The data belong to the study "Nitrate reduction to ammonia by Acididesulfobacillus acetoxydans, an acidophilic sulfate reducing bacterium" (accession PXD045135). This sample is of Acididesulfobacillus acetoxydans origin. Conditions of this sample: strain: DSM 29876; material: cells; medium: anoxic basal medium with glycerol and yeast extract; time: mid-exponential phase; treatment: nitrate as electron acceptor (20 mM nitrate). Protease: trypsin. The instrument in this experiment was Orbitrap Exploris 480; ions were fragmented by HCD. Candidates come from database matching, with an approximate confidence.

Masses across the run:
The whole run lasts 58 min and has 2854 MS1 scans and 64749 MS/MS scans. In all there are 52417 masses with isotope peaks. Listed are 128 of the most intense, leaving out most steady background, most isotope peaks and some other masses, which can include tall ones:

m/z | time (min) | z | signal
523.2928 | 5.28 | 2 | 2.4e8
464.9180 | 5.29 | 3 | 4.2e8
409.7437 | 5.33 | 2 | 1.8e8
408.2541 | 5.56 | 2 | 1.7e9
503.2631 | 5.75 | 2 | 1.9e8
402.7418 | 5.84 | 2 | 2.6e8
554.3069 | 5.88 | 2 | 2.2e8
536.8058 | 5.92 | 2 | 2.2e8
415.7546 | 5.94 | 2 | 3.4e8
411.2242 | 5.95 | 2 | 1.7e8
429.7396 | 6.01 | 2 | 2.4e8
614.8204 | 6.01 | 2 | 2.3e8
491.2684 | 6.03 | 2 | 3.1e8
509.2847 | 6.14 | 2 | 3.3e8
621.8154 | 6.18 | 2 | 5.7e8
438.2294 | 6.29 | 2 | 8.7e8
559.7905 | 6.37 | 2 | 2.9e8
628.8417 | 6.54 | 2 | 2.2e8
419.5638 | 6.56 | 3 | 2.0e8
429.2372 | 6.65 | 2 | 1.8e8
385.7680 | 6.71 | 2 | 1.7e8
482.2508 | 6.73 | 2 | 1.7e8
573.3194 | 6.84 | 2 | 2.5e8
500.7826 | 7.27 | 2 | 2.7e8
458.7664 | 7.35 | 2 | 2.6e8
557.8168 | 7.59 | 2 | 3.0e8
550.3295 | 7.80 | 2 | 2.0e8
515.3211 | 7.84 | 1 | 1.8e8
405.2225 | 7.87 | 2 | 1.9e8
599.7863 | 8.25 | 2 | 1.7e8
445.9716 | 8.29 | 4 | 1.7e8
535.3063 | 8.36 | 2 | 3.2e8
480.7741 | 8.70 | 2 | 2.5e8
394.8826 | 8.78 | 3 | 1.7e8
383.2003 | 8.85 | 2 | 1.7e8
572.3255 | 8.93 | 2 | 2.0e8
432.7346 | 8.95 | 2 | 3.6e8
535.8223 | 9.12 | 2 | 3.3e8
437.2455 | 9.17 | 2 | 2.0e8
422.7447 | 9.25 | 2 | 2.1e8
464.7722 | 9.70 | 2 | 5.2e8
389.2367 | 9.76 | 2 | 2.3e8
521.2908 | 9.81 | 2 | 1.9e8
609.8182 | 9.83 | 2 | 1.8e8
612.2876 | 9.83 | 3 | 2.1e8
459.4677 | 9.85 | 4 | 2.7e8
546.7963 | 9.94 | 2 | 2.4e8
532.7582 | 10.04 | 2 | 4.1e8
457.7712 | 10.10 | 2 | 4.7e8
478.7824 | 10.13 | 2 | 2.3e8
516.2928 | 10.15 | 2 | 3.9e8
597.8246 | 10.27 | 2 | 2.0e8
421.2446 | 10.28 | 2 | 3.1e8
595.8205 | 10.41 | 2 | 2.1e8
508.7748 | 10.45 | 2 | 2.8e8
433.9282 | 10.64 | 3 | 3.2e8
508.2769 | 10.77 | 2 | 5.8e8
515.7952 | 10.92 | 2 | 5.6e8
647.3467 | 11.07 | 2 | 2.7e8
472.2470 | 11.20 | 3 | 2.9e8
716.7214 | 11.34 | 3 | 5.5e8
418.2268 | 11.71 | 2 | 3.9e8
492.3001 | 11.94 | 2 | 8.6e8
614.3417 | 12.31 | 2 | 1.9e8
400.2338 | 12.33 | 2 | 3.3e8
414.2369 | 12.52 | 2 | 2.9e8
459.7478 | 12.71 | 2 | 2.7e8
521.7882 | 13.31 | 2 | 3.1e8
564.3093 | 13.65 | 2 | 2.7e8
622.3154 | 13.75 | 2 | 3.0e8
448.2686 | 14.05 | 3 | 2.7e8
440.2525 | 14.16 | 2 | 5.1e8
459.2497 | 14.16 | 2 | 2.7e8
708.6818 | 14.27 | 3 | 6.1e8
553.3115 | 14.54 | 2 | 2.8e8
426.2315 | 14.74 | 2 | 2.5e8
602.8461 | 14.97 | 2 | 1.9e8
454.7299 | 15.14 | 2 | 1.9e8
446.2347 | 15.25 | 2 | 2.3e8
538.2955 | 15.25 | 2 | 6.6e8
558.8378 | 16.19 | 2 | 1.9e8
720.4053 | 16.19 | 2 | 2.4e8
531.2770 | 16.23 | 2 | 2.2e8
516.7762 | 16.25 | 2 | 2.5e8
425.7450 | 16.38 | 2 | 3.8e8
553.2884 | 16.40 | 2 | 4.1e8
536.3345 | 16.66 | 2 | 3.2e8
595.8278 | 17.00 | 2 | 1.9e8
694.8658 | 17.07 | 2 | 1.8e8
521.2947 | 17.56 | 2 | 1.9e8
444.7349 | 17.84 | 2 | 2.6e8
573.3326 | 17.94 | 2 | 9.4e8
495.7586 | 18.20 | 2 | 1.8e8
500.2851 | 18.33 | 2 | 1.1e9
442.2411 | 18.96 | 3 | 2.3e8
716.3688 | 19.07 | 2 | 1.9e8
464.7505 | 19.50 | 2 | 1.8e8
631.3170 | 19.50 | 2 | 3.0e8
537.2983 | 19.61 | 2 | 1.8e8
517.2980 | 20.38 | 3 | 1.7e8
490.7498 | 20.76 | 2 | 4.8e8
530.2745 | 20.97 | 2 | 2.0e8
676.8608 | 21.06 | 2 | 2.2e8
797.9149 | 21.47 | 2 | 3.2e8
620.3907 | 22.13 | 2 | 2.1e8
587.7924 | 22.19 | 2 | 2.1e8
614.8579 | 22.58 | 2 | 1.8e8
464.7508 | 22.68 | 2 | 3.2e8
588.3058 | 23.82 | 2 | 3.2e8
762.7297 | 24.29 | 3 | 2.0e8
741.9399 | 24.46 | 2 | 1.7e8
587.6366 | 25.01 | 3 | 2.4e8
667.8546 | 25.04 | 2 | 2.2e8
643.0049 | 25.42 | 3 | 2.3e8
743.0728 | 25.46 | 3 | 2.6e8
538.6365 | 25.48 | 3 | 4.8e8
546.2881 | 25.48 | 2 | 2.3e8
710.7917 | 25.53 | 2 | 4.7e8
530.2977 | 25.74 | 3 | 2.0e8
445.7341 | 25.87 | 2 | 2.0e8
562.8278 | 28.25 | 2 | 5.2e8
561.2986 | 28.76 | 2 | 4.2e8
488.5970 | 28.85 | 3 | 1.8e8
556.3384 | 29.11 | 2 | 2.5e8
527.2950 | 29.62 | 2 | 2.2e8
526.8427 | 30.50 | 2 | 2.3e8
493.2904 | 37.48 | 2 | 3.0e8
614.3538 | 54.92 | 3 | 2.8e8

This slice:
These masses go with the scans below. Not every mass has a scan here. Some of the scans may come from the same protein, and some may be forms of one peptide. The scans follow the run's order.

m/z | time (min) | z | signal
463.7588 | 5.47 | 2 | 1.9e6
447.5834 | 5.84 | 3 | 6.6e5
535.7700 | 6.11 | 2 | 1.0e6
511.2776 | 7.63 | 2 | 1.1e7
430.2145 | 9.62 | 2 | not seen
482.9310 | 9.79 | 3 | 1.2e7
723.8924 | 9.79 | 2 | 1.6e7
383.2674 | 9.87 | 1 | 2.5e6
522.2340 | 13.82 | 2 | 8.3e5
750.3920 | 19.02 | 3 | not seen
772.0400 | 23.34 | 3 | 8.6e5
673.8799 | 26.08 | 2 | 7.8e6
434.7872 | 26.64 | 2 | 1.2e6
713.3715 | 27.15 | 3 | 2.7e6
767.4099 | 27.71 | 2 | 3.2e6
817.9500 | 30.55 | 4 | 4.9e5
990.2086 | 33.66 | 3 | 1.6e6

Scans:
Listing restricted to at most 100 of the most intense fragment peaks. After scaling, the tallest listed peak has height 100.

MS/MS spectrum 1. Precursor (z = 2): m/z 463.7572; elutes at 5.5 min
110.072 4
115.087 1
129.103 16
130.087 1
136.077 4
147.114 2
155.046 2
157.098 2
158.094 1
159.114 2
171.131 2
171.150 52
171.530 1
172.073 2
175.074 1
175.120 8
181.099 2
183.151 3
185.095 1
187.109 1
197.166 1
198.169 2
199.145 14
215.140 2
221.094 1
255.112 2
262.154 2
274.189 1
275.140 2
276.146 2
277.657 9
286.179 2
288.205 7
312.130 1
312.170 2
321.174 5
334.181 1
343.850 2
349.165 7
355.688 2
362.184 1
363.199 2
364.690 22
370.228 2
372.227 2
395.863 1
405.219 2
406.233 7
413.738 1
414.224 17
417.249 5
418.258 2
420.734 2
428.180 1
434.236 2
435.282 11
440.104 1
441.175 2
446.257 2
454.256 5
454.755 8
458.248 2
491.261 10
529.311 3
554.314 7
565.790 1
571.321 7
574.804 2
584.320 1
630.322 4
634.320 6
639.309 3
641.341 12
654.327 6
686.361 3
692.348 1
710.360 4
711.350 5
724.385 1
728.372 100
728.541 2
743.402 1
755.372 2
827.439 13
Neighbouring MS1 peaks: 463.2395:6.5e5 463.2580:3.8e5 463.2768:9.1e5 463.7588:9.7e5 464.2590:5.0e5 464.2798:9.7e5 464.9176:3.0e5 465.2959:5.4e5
Fragment annotation: 728.372 is y6; 171.150 is a2; 364.690 is y6^2+; 414.224 is y7^2+; 199.145 is b2; 827.439 is y7; 641.341 is y5; 277.657 is y4^2+; 175.120 is y1; 454.755 is precursor-18^2+; 288.205 is y2; 417.249 is y3; 711.350 is y6-17; 321.174 is y5^2+; 710.360 is y6-18; 110.072 is imm(H); 639.309 is b6; 312.170 is y5-18^2+; 355.688 is y6-18^2+; 441.175 is int. SSHE; 286.179 is b3; 159.114 is int. VS-28; 405.219 is y7-18^2+; 158.094 is y1-17; 312.130 is int. SSH; 175.074 is int. SS; 187.109 is int. VS
Putative IDs:
1. VVSSHELR	very strong, 99%
From: Glycosyl transferase, family 1 (DEACI_0193, A0A8S0XUM2)

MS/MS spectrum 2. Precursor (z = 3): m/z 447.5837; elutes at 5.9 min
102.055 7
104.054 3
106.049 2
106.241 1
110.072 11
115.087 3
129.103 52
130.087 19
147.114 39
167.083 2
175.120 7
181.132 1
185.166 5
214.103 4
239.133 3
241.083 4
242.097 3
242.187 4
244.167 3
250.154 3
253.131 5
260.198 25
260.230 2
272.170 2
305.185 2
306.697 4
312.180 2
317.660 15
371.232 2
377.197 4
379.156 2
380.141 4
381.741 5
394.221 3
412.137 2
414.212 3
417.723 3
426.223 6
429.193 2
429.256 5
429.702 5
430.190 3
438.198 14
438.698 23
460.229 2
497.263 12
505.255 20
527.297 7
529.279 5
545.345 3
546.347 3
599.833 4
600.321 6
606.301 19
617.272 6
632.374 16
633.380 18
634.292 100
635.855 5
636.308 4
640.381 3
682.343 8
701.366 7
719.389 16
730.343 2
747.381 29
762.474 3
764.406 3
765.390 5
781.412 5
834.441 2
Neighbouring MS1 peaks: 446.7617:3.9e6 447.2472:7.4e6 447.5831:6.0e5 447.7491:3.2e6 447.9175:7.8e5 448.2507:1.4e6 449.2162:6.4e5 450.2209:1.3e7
Fragment annotation: 129.103 is y1-18; 147.114 is y1; 130.087 is y1-17; 110.072 is imm(H); 701.366 is y7; 527.297 is b5; 600.321 is y6; 529.279 is y5; 599.833 is y11^2+; 115.087 is a2; 640.381 is b6; 414.212 is b4; 305.185 is y3; 312.180 is b6-17^2+
Putative IDs:
1. AADRIITASHSAK	very strong, 99%
From: Glycosyl transferase, family 1 (DEACI_0193, A0A8S0XUM2)

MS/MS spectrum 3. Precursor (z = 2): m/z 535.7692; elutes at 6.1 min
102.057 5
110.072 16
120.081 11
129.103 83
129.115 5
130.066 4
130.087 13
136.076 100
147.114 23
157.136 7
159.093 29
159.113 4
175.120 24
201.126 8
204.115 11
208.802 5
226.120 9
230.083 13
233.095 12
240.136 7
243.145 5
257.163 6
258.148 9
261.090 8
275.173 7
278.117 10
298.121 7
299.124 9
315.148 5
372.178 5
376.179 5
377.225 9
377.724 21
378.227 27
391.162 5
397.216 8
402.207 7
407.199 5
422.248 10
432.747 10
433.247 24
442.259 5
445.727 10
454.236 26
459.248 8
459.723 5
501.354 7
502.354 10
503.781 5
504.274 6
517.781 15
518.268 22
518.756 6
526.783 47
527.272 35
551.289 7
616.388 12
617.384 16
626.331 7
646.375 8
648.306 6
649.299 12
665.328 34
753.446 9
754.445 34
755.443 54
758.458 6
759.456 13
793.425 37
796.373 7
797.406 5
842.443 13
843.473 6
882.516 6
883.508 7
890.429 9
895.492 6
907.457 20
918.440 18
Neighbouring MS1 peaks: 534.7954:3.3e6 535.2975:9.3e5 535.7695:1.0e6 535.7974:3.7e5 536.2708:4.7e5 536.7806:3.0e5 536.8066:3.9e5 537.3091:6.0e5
Fragment annotation: 136.076 is imm(Y); 129.103 is y1-18; 793.425 is y6; 665.328 is y5; 454.236 is y7^2+; 147.114 is y1; 907.457 is y7; 130.087 is y1-17; 649.299 is b5; 120.081 is imm(F); 445.727 is y7-17^2+; 278.117 is b2; 422.248 is y3; 890.429 is y7-17; 258.148 is y2-17; 261.090 is b2-17; 397.216 is y6^2+; 796.373 is b6; 551.289 is y4; 275.173 is y2; 257.163 is y2-18; 648.306 is y5-17; 391.162 is int. NEF; 102.057 is imm(E)
Putative IDs:
1. YNKNEFQK	very strong, 99%
From: Bacterial extracellular solute-binding protein (DEACI_0178, A0A8S0WDU3)

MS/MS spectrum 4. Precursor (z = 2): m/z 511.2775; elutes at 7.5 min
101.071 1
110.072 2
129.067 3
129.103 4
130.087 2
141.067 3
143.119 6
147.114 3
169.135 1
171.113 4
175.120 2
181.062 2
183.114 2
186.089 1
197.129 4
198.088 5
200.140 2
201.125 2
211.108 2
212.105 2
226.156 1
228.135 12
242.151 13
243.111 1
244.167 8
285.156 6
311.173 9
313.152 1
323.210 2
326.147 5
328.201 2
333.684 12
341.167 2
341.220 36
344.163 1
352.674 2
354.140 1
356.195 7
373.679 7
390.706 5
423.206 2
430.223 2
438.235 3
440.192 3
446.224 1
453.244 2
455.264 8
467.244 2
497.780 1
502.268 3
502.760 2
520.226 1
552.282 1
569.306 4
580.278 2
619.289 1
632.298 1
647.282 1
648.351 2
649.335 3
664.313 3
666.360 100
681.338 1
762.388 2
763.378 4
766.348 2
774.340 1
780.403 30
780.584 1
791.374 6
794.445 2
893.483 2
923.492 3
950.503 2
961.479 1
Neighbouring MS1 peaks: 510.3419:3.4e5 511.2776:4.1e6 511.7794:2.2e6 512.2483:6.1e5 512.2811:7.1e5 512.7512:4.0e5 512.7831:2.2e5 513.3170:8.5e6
Fragment annotation: 666.360 is y6; 341.220 is y3; 780.403 is y7; 242.151 is b3; 333.684 is y6^2+; 228.135 is int. LN; 244.167 is y2; 455.264 is y4; 356.195 is b4; 285.156 is y5^2+; 143.119 is int. GL-28; 390.706 is y7^2+; 326.147 is int. NPN; 129.103 is y1-18; 569.306 is y5; 171.113 is int. GL; 763.378 is y7-17; 440.192 is int. NPNN; 502.268 is precursor-18^2+; 147.114 is y1; 129.067 is b2; 649.335 is y6-17; 664.313 is b7-17; 438.235 is y4-17; 502.760 is precursor-17^2+; 200.140 is int. LN-28; 453.244 is b5; 467.244 is y9-17^2+; 323.210 is y3-18; 212.105 is int. NP; 130.087 is y1-17; 328.201 is a4; 950.503 is y9; 893.483 is y8; 552.282 is y5-17; 226.156 is y2-18; 681.338 is b7; 101.071 is a2
Putative IDs:
1. AGLNPNNPPK	very strong, 99%
From: Bacterial extracellular solute-binding protein (DEACI_0178, A0A8S0WDU3)

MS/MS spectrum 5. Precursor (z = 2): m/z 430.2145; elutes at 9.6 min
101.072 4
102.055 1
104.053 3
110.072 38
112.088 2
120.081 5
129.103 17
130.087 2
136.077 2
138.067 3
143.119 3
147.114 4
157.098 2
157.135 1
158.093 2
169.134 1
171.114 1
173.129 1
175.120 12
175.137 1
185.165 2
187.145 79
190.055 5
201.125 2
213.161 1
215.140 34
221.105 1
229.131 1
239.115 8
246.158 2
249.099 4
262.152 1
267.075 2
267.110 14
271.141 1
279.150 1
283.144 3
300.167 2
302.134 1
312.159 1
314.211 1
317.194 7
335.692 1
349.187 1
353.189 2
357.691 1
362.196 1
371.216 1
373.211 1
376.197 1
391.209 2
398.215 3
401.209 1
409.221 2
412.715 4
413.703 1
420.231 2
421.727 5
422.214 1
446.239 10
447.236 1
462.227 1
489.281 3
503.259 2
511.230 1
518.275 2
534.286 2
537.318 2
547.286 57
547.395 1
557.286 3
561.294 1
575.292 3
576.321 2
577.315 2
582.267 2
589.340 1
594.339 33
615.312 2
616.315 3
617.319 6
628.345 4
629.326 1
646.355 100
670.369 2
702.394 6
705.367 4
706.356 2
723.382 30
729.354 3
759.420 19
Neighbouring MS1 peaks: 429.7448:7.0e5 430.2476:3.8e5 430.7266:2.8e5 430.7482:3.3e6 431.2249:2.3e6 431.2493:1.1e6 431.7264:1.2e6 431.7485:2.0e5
Fragment annotation: 110.072 is imm(H); 129.103 is y1-18; 190.055 is b1; 147.114 is y1; 557.286 is y5; 398.215 is precursor-64^2+; 104.053 is imm(M); 130.087 is y1-17; 670.369 is y6; 582.267 is b5; 518.275 is b5-64; 420.231 is y4; 511.230 is b4; 349.187 is y3; 279.150 is y5^2+; 335.692 is y6^2+; 447.236 is b4-64; 376.197 is b3-64
Putative IDs:
1. [Acetyl]-M[Oxidation]IHAAMK	strong, 90%
From: Sulphur transport domain protein (DEACI_1008, A0A8S0Y276)
Apparently also in the isolation window: TLVTEAAR (2+, m/z 430.75): 175.120 is y1; 215.140 is b2; 246.158 is y2; 314.211 is b3; 317.194 is y3; 446.239 is y4; 547.286 is y5; 646.355 is y6

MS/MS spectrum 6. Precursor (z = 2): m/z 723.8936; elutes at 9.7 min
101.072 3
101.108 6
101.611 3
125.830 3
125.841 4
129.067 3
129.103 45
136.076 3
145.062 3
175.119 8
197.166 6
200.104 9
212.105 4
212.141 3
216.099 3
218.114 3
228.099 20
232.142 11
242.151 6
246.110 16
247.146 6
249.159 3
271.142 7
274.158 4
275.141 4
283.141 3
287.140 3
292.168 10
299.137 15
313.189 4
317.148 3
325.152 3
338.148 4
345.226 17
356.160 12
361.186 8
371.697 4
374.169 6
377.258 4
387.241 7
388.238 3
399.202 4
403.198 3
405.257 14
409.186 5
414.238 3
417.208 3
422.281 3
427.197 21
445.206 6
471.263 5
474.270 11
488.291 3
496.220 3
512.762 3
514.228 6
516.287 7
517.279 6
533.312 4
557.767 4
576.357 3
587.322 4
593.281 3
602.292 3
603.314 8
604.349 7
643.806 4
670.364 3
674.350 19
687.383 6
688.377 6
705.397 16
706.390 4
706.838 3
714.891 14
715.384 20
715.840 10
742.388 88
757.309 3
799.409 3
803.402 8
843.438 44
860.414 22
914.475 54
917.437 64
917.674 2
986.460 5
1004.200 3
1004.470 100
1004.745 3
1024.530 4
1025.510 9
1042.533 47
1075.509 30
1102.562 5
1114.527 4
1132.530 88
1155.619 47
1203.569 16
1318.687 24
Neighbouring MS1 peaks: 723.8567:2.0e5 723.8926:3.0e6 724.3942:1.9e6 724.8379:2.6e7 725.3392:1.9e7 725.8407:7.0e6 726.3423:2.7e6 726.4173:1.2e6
Fragment annotation: 742.388 is y7; 914.475 is y9; 1155.619 is y11; 1042.533 is y10; 843.438 is y8; 1318.687 is y12; 715.384 is precursor-17^2+; 345.226 is y3; 705.397 is b6; 405.257 is b3; 714.891 is precursor-18^2+; 292.168 is b2; 200.104 is int. QA; 1025.510 is y10-17; 175.119 is y1; 387.241 is b3-18; 516.287 is b4-17; 604.349 is b5; 242.151 is int. LQ; 687.383 is b6-18; 101.108 is a1; 688.377 is b6-17; 517.279 is y5; 1102.562 is b10; 1024.530 is y10-18; 274.158 is b2-18; 275.141 is b2-17; 533.312 is b4; 313.189 is int. LQA; 587.322 is b5-17; 377.258 is a3; 371.697 is y7^2+; 136.076 is imm(Y); 101.072 is imm(Q); 414.238 is int. LQAT; 283.141 is int. PQG; 512.762 is y10-18^2+; 576.357 is a5
Putative IDs:
1. KYLQATPQGDVAR	very strong, 99%
From: Bacterial extracellular solute-binding protein (DEACI_0178, A0A8S0WDU3)
Apparently also in the isolation window: SGTAGASGGEAEIEGR (2+, m/z 724.84): 145.062 is b2; 232.142 is y2; 246.110 is b3; 317.148 is b4; 361.186 is y3; 374.169 is b5; 445.206 is b6; 474.270 is y4; 603.314 is y5; 674.350 is y6; 860.414 is y8; 917.437 is y9; 1004.470 is y10; 1075.509 is y11; 1132.530 is y12; 1203.569 is y13

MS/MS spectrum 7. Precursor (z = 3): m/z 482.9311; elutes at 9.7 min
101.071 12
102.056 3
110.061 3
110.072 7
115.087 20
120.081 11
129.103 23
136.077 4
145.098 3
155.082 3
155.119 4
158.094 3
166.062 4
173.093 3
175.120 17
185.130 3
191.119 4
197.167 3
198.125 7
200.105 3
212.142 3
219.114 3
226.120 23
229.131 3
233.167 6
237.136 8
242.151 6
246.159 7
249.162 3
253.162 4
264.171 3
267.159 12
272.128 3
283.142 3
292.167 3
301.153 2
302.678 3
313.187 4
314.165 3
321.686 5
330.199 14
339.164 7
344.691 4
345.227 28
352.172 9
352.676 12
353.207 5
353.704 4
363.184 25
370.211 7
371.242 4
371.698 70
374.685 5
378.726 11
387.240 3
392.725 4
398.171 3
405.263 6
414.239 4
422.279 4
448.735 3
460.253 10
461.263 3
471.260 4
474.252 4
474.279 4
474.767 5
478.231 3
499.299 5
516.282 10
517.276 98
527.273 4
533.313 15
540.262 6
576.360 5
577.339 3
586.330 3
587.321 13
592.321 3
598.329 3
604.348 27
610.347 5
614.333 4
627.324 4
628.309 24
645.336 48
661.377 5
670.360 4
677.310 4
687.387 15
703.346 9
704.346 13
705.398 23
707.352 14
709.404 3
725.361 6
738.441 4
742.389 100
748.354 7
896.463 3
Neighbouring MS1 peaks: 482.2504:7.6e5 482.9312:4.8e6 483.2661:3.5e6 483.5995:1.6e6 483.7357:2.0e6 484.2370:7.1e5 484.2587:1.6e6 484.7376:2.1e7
The same neutral mass as scan 6, in a different charge state and at about the same time. Recurring here: scan 6's b4, b5, b6, y1, y3, y5, y7 and y7^2+.
Fragment annotation: 742.389 is y7; 517.276 is y5; 371.698 is y7^2+; 645.336 is y6; 345.227 is y3; 604.348 is b5; 363.184 is y7-17^2+; 628.309 is y6-17; 705.398 is b6; 226.120 is int. PQ; 175.120 is y1; 687.387 is b6-18; 533.313 is b4; 587.321 is b5-17; 101.071 is imm(Q); 267.159 is b4^2+; 516.282 is b4-17; 460.253 is y4; 198.125 is int. PQ-28; 246.159 is y2; 725.361 is y7-17; 242.151 is int. LQ; 136.077 is imm(Y); 313.187 is int. LQA; 344.691 is b6-17^2+; 414.239 is int. LQAT; 392.725 is b7-18^2+; 627.324 is y6-18; 398.171 is int. PQGD; 283.142 is int. PQG; 200.105 is int. QA; 272.128 is int. GDV; 145.098 is int. AT-28; 302.678 is b5^2+; 229.131 is y2-17; 155.082 is int. AT-18; 448.735 is y9-18^2+; 314.165 is y6-18^2+; 387.240 is b3-18; 173.093 is int. AT; 264.171 is a2; 158.094 is y1-17; 896.463 is y9-18; 292.167 is b2; 301.153 is int. QAT
Putative IDs:
1. KYLQATPQGDVAR	very strong, 99%
From: Bacterial extracellular solute-binding protein (DEACI_0178, A0A8S0WDU3)

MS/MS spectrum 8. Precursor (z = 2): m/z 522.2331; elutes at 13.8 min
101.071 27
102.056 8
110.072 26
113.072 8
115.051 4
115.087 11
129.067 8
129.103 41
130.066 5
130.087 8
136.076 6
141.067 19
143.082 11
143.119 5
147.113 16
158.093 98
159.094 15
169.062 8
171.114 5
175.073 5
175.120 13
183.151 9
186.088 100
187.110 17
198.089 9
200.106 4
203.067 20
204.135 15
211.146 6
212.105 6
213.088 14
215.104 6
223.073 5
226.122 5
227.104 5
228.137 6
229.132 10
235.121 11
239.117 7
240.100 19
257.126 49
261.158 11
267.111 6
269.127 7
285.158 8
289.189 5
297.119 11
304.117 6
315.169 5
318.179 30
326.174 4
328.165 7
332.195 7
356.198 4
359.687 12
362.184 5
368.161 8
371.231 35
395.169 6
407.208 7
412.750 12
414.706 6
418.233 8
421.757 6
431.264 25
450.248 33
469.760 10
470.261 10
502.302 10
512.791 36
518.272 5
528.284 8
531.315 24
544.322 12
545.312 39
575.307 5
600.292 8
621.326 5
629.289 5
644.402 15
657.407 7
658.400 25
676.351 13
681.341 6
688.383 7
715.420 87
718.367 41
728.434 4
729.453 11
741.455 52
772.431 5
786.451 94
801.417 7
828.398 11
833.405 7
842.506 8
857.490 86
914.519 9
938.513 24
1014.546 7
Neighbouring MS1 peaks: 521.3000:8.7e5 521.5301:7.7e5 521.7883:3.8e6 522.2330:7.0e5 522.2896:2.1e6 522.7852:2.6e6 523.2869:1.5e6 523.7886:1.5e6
Fragment annotation: none
Putative IDs: no peptide assigned
Several fragments fit a peptide of similar m/z: NAAAGLNLGGGK (2+, m/z 521.79): 147.113 is y1; 186.088 is b2; 204.135 is y2; 257.126 is b3; 261.158 is y3; 318.179 is y4; 431.264 is y5; 786.451 is y9

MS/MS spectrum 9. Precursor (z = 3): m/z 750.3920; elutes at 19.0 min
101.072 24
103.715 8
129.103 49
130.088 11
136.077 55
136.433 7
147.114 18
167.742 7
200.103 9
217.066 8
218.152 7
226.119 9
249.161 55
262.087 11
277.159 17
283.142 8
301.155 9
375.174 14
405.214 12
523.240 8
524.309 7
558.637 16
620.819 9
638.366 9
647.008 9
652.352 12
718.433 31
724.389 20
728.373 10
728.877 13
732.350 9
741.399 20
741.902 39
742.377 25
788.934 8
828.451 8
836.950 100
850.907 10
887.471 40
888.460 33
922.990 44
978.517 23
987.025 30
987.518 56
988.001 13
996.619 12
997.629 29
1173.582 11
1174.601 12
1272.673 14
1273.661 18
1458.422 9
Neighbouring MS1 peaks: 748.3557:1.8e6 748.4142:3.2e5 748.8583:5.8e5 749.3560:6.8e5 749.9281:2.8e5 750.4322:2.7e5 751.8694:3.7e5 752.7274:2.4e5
Fragment annotation: 836.950 is y15^2+; 987.518 is y18^2+ iso1; 136.077 is imm(Y); 249.161 is a2; 129.103 is y1-18; 922.990 is y17^2+; 887.471 is y16^2+; 987.025 is y18^2+; 101.072 is imm(Q); 978.517 is y18-17^2+; 724.389 is y13^2+; 147.114 is y1; 277.159 is b2; 405.214 is b3; 130.088 is y1-17; 638.366 is y11^2+; 301.155 is int. QAT; 226.119 is int. PQ; 200.103 is int. QA; 283.142 is int. PQG; 218.152 is y2
Putative IDs:
1. YLQATPQGDVARQQLQYAAK	strong, 90%
From: Bacterial extracellular solute-binding protein (DEACI_0178, A0A8S0WDU3)

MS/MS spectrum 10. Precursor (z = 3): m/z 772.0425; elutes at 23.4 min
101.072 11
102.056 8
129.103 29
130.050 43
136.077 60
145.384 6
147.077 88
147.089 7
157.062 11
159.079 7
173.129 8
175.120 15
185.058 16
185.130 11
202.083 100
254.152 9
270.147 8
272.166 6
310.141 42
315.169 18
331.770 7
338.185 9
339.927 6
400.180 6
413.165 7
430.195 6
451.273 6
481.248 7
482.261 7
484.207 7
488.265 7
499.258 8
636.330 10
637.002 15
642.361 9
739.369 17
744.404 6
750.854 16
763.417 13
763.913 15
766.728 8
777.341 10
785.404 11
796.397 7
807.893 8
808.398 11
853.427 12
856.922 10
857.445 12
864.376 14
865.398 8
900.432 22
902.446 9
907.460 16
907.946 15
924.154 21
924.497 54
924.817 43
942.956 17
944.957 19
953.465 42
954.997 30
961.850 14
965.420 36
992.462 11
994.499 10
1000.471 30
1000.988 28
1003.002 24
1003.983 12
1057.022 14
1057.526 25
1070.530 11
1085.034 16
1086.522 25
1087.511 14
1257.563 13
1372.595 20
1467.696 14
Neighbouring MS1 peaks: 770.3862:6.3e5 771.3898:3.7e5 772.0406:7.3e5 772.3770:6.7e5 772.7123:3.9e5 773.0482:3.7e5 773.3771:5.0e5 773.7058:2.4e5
Fragment annotation: 202.083 is b2; 147.077 is y1; 136.077 is imm(Y); 924.497 is b9-18; 130.050 is y1-17; 310.141 is y2; 953.465 is b17^2+; 1000.471 is y17^2+; 1057.526 is y18^2+ iso1; 1003.002 is b18^2+; 1372.595 is y11; 944.957 is b17-17^2+; 315.169 is b3; 942.956 is y16^2+; 750.854 is y12^2+; 907.460 is y15^2+; 185.058 is b2-17; 1057.022 is y18^2+; 1257.563 is y10; 101.072 is imm(Q); 777.341 is y6-18; 856.922 is y14^2+; 994.499 is b18-17^2+; 413.165 is b4-17; 484.207 is b5-17; 430.195 is b4
Putative IDs:
1. SNLDATVLKDGYQNRDDVYQ	very strong, 99%
From: D-xylose-binding periplasmic protein (DEACI_0416, A0A8S0X3E0)

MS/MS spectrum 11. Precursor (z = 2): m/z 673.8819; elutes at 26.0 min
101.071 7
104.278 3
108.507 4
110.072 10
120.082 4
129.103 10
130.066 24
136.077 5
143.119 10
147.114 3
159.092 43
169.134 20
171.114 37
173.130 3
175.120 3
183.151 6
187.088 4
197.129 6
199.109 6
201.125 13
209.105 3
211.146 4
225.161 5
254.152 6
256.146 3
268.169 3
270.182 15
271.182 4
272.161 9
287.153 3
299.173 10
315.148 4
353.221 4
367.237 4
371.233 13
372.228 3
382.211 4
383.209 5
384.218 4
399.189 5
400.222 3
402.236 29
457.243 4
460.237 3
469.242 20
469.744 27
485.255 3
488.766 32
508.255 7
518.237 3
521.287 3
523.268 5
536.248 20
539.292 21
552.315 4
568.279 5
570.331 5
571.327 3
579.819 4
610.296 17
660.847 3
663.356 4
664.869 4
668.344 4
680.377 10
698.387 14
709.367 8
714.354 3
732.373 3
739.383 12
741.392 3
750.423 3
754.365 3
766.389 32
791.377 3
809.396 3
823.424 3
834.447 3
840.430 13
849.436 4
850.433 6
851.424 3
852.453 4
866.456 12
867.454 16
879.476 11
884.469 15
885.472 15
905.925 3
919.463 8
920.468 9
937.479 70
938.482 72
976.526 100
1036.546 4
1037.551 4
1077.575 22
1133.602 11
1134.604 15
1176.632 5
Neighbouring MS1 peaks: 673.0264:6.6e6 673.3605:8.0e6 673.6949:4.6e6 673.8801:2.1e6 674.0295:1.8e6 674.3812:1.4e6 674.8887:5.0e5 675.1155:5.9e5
Fragment annotation: 976.526 is y10; 171.114 is b2; 488.766 is y10^2+; 766.389 is y8; 1077.575 is y11; 539.292 is y11^2+; 610.296 is y6; 270.182 is b3; 371.233 is b4; 879.476 is y9; 143.119 is a2; 709.367 is y7; 1176.632 is y12; 523.268 is y5; 120.082 is imm(F); 664.869 is precursor-18^2+; 579.819 is y12-18^2+; 367.237 is int. PLGV; 353.221 is b4-18; 175.120 is y1; 268.169 is int. PLG
Putative IDs:
1. VAVTPLGVSSGFGR	very strong, 99%
From: Glycosyl transferase, family 1 (DEACI_0193, A0A8S0XUM2)
Apparently also in the isolation window: LGTQGLQWPVPTAEHPGTK (3+, m/z 673.03): 147.114 is y1; 272.161 is b3; 400.222 is b4; 402.236 is y4; 457.243 is b5; 570.331 is b6; 668.344 is y6; 698.387 is b7; 739.383 is y7; 840.430 is y8; 884.469 is b8; 937.479 is y9; 1036.546 is y10; 1133.602 is y11

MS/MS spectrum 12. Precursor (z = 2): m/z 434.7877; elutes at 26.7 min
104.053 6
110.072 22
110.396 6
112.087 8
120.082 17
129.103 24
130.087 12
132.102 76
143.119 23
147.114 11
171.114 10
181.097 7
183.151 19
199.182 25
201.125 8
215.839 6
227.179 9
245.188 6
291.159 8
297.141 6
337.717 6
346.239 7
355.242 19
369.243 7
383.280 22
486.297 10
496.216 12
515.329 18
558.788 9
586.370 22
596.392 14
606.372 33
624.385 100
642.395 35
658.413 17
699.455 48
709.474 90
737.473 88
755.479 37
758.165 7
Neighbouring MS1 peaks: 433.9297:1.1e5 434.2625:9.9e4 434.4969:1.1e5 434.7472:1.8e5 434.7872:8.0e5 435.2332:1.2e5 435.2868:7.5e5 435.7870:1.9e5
Fragment annotation: 624.385 is b6; 709.474 is a7; 737.473 is b7; 132.102 is y1; 755.479 is y7; 642.395 is y6; 606.372 is b6-18; 199.182 is a2; 383.280 is b3; 596.392 is a6; 486.297 is y5; 227.179 is b2; 201.125 is int. SL; 112.087 is imm(R-17); 369.243 is b7^2+; 245.188 is y2
Putative IDs:
1. LLRPGSLL	very strong, 98%
From: Uncharacterized protein (DEACI_2498, A0A8S0W8G7)

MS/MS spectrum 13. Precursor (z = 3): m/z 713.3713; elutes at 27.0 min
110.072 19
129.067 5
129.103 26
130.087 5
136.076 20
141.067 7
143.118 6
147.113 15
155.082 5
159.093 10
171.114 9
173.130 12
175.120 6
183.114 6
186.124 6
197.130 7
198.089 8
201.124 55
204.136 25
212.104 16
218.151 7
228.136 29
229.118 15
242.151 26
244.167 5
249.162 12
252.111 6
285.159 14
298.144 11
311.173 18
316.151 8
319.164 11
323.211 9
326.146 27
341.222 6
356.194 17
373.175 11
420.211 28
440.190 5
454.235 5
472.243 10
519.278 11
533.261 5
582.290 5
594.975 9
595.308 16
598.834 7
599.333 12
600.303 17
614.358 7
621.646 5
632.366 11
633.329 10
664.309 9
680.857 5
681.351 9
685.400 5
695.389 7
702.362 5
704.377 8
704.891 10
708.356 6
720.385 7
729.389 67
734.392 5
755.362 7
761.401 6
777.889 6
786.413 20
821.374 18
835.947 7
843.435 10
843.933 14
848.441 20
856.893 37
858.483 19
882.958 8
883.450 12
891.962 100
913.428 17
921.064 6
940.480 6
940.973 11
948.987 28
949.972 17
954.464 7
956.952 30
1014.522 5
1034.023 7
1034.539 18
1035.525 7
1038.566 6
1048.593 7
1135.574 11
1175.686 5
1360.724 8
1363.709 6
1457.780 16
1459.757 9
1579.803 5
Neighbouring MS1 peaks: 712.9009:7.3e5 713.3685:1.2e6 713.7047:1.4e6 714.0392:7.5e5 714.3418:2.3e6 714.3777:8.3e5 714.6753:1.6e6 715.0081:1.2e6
Compared with scan 4, the neutral mass is about 1116.55 Da heavier. Recurring here: that scan's b2, b3, b4 and y1. Shifted by that mass, divided by the ion's charge: that scan's y2 to 1360.724 (y12 here), y3 to 1457.780 (y13 here), y5^2+ to 843.435 (y15^2+ here), y6^2+ to 891.962 (y16^2+ here), y7^2+ to 948.987 (y17^2+ here).
Fragment annotation: 891.962 is y16^2+; 729.389 is y13^2+; 948.987 is y17^2+; 420.211 is y4; 326.146 is int. NPN; 242.151 is b3; 129.103 is y1-18; 204.136 is y2; 786.413 is y14^2+; 848.441 is y8; 1034.539 is y9; 356.194 is b4; 1457.780 is y13; 147.113 is y1; 285.159 is int. GLN; 843.933 is y15^2+ iso1; 883.450 is y16-17^2+; 519.278 is y5; 632.366 is y6; 373.175 is int. VTDG; 1135.574 is y10; 298.144 is int. VTD-18; 319.164 is y3; 159.093 is imm(W); 843.435 is y15^2+; 323.211 is int. PPK; 664.309 is b7-17; 1360.724 is y12; 882.958 is y16-18^2+; 316.151 is int. VTD; 720.385 is y13-18^2+; 1034.023 is y19^2+; 614.358 is y6-18; 940.480 is y17-17^2+; 186.124 is y2-18; 761.401 is y7; 777.889 is y14-17^2+; 680.857 is y12^2+; 129.067 is b2; 440.190 is int. NPNN; 130.087 is y1-17
Putative IDs:
1. AGLNPNNPPKTWSELVTDGK	very strong, 99%
From: Bacterial extracellular solute-binding protein (DEACI_0178, A0A8S0WDU3)

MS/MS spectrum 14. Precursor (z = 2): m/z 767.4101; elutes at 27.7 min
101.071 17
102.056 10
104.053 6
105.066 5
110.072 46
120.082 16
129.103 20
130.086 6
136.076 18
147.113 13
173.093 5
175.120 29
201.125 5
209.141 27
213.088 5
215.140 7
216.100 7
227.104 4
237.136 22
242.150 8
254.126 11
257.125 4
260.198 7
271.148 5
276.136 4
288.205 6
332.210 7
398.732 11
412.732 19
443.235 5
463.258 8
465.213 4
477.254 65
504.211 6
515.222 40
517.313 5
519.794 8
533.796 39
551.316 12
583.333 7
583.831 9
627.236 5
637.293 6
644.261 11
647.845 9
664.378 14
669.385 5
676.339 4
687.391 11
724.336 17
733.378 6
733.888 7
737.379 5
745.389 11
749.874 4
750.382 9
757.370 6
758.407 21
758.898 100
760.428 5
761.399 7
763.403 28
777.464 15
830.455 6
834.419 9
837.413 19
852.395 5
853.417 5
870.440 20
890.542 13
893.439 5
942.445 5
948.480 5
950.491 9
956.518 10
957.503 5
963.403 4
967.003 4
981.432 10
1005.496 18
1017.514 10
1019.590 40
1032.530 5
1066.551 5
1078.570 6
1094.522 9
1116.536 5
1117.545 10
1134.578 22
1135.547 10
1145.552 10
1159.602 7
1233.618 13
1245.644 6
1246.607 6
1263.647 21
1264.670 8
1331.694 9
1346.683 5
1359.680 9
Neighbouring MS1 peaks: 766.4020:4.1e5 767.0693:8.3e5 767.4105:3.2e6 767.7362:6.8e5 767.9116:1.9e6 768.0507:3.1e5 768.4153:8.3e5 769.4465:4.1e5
Fragment annotation: 758.898 is precursor-17^2+; 1019.590 is y8; 515.222 is b4; 175.120 is y1; 758.407 is precursor-18^2+; 1263.647 is y10; 870.440 is b7; 101.071 is imm(Q); 120.082 is imm(F); 777.464 is y6; 664.378 is y5; 890.542 is y7; 254.126 is b2-17; 644.261 is b5; 102.056 is imm(E); 1145.552 is b9; 1017.514 is b8; 1331.694 is a11; 1359.680 is b11; 1245.644 is y10-18; 288.205 is y2; 1246.607 is b10; 271.148 is b2; 517.313 is y4; 853.417 is b7-17; 760.428 is y6-17; 627.236 is b5-17
Putative IDs:
1. NREDEILFQTLR	very strong, 99%
From: Glycosyl transferase, family 1 (DEACI_0193, A0A8S0XUM2)
Apparently also in the isolation window: HVLHTVHELVEGNAPDYQIK (3+, m/z 767.07): 147.113 is y1; 237.136 is b2; 260.198 is y2; 551.316 is y4; 687.391 is b6; 763.403 is y6; 948.480 is y8; 1005.496 is y9; 1233.618 is y11

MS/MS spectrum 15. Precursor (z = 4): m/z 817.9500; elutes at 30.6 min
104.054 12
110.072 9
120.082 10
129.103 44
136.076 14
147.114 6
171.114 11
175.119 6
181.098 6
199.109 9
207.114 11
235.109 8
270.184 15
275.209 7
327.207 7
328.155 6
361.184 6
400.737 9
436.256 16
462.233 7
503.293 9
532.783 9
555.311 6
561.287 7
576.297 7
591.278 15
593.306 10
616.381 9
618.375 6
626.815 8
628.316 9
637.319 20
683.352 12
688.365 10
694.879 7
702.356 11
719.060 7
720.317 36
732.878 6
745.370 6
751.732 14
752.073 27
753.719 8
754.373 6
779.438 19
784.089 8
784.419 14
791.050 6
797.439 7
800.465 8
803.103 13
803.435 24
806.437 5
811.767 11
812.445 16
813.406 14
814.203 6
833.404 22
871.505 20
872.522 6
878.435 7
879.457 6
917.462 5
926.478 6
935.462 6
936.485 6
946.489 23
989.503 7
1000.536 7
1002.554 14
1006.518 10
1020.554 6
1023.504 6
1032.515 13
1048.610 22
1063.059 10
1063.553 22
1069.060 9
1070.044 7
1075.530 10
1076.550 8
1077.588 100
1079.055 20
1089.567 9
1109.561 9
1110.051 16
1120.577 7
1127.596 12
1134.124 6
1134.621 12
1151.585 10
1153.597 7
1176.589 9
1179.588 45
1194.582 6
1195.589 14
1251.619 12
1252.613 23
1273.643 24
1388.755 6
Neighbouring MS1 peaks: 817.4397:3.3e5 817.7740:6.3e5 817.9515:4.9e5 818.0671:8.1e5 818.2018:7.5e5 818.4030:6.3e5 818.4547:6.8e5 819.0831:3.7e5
Fragment annotation: 1077.588 is y21^2+; 871.505 is b9; 779.438 is y6; 436.256 is b9^2+; 136.076 is imm(Y); 1002.554 is b10; 1134.621 is y22^2+ iso1; 104.054 is imm(M); 120.082 is imm(F); 688.365 is y13^2+; 503.293 is y4; 400.737 is b8^2+; 1069.060 is y21-17^2+; 616.381 is y5; 800.465 is b8; 1000.536 is y19^2+; 175.119 is y1; 1134.124 is y22^2+
Putative IDs:
1. TAKFPVGVAMLPGNVRPGTPTGGGNLYIINTR	strong, 90%
From: Bacterial extracellular solute-binding protein (DEACI_0178, A0A8S0WDU3)
Apparently also in the isolation window: AYTTRVGEGPFPTELLEETGER (3+, m/z 818.07): 235.109 is b2; 361.184 is y3; 462.233 is y4; 593.306 is b5; 720.317 is y6; 833.404 is y7; 878.435 is b8; 935.462 is b9; 946.489 is y8; 1032.515 is b10; 1075.530 is y9

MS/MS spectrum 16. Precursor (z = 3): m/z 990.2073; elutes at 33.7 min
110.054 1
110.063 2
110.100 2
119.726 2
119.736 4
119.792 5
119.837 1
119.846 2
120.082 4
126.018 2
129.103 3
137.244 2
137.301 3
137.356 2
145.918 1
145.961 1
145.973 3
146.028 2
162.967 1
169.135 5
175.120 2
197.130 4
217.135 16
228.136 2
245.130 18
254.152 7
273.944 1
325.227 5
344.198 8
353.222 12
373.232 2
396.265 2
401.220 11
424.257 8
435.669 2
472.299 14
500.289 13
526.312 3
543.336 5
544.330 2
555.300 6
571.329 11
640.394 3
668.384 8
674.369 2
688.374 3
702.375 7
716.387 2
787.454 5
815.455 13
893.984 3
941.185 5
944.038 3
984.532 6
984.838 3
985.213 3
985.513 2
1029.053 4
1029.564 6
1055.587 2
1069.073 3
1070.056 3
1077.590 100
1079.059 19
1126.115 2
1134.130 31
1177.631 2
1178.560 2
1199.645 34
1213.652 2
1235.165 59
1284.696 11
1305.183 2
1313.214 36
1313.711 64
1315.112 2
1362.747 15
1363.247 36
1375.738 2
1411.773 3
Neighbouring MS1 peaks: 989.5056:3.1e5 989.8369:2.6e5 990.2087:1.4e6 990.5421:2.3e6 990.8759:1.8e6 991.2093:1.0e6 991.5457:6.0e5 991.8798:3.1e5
Compared with scan 15, this peptide measures about 300.17 Da lighter. The peaks in common include that scan's y1, y13^2+, y21^2+ and y22^2+. Shifted by that mass: scan 15's b8 to 500.289 (b5 here), b9 to 571.329 (b6 here), b10 to 702.375 (b7 here).
Fragment annotation: 1077.590 is y21^2+; 1313.711 is y26^2+ iso1; 1235.165 is y24^2+; 1313.214 is y26^2+; 1363.247 is y27^2+ iso1; 1199.645 is y23^2+; 1134.130 is y22^2+; 245.130 is b2; 217.135 is a2; 1362.747 is y27^2+; 472.299 is a5; 815.455 is b8; 500.289 is b5; 353.222 is int. PVGV; 571.329 is b6; 401.220 is b4; 1284.696 is y25^2+; 424.257 is int. PVGVA; 344.198 is b3; 702.375 is b7; 254.152 is int. PVG; 984.532 is precursor-17^3+; 555.300 is int. PVGVAM; 1029.564 is y20^2+ iso1; 169.135 is int. PV-28; 941.185 is y28^3+; 787.454 is a8; 543.336 is a6; 120.082 is imm(F); 1029.053 is y20^2+; 197.130 is int. PV; 1069.073 is y21-17^2+; 893.984 is y17^2+; 688.374 is y13^2+; 1375.738 is y13; 175.120 is y1; 1177.631 is y11; 228.136 is int. NL; 674.369 is a7
Putative IDs:
1. FPVGVAMLPGNVRPGTPTGGGNLYIINTR	strong, 90%
From: Bacterial extracellular solute-binding protein (DEACI_0178, A0A8S0WDU3)

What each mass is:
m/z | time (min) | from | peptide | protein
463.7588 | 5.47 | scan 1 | VVSSHELR | Glycosyl transferase, family 1 (A0A8S0XUM2)
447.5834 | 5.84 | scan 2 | AADRIITASHSAK | Glycosyl transferase, family 1 (A0A8S0XUM2)
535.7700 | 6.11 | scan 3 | YNKNEFQK | Bacterial extracellular solute-binding protein (A0A8S0WDU3)
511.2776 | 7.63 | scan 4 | AGLNPNNPPK | Bacterial extracellular solute-binding protein (A0A8S0WDU3)
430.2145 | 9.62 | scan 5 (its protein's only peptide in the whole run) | [Acetyl]-M[Oxidation]IHAAMK | Sulphur transport domain protein (A0A8S0Y276) (rests on one peptide)
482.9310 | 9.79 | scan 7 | KYLQATPQGDVAR | Bacterial extracellular solute-binding protein (A0A8S0WDU3)
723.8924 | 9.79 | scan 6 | KYLQATPQGDVAR | Bacterial extracellular solute-binding protein (A0A8S0WDU3)
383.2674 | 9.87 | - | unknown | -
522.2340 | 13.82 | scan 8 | unknown | -
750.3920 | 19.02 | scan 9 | YLQATPQGDVARQQLQYAAK | Bacterial extracellular solute-binding protein (A0A8S0WDU3)
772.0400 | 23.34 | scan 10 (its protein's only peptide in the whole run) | SNLDATVLKDGYQNRDDVYQ | D-xylose-binding periplasmic protein (A0A8S0X3E0) (rests on one peptide)
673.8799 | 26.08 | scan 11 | VAVTPLGVSSGFGR | Glycosyl transferase, family 1 (A0A8S0XUM2)
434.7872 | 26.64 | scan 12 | LLRPGSLL | Uncharacterized protein (A0A8S0W8G7)
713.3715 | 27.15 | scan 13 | AGLNPNNPPKTWSELVTDGK | Bacterial extracellular solute-binding protein (A0A8S0WDU3)
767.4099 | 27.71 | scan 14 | NREDEILFQTLR | Glycosyl transferase, family 1 (A0A8S0XUM2)
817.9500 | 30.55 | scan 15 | TAKFPVGVAMLPGNVRPGTPTGGGNLYIINTR | Bacterial extracellular solute-binding protein (A0A8S0WDU3)
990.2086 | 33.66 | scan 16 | FPVGVAMLPGNVRPGTPTGGGNLYIINTR | Bacterial extracellular solute-binding protein (A0A8S0WDU3)

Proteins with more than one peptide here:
- Scans 1, 2, 11 and 14: 4 peptides of Glycosyl transferase, family 1 (DEACI_0193, A0A8S0XUM2). These scans cover residues 140-152, 166-191 and 338-345 of its 380 residues.
- Scans 3, 4, 6, 7, 9, 13, 15 and 16: 7 peptides of Bacterial extracellular solute-binding protein (DEACI_0178, A0A8S0WDU3). These scans cover residues 165-192, 292-323 and 368-388 of its 436 residues.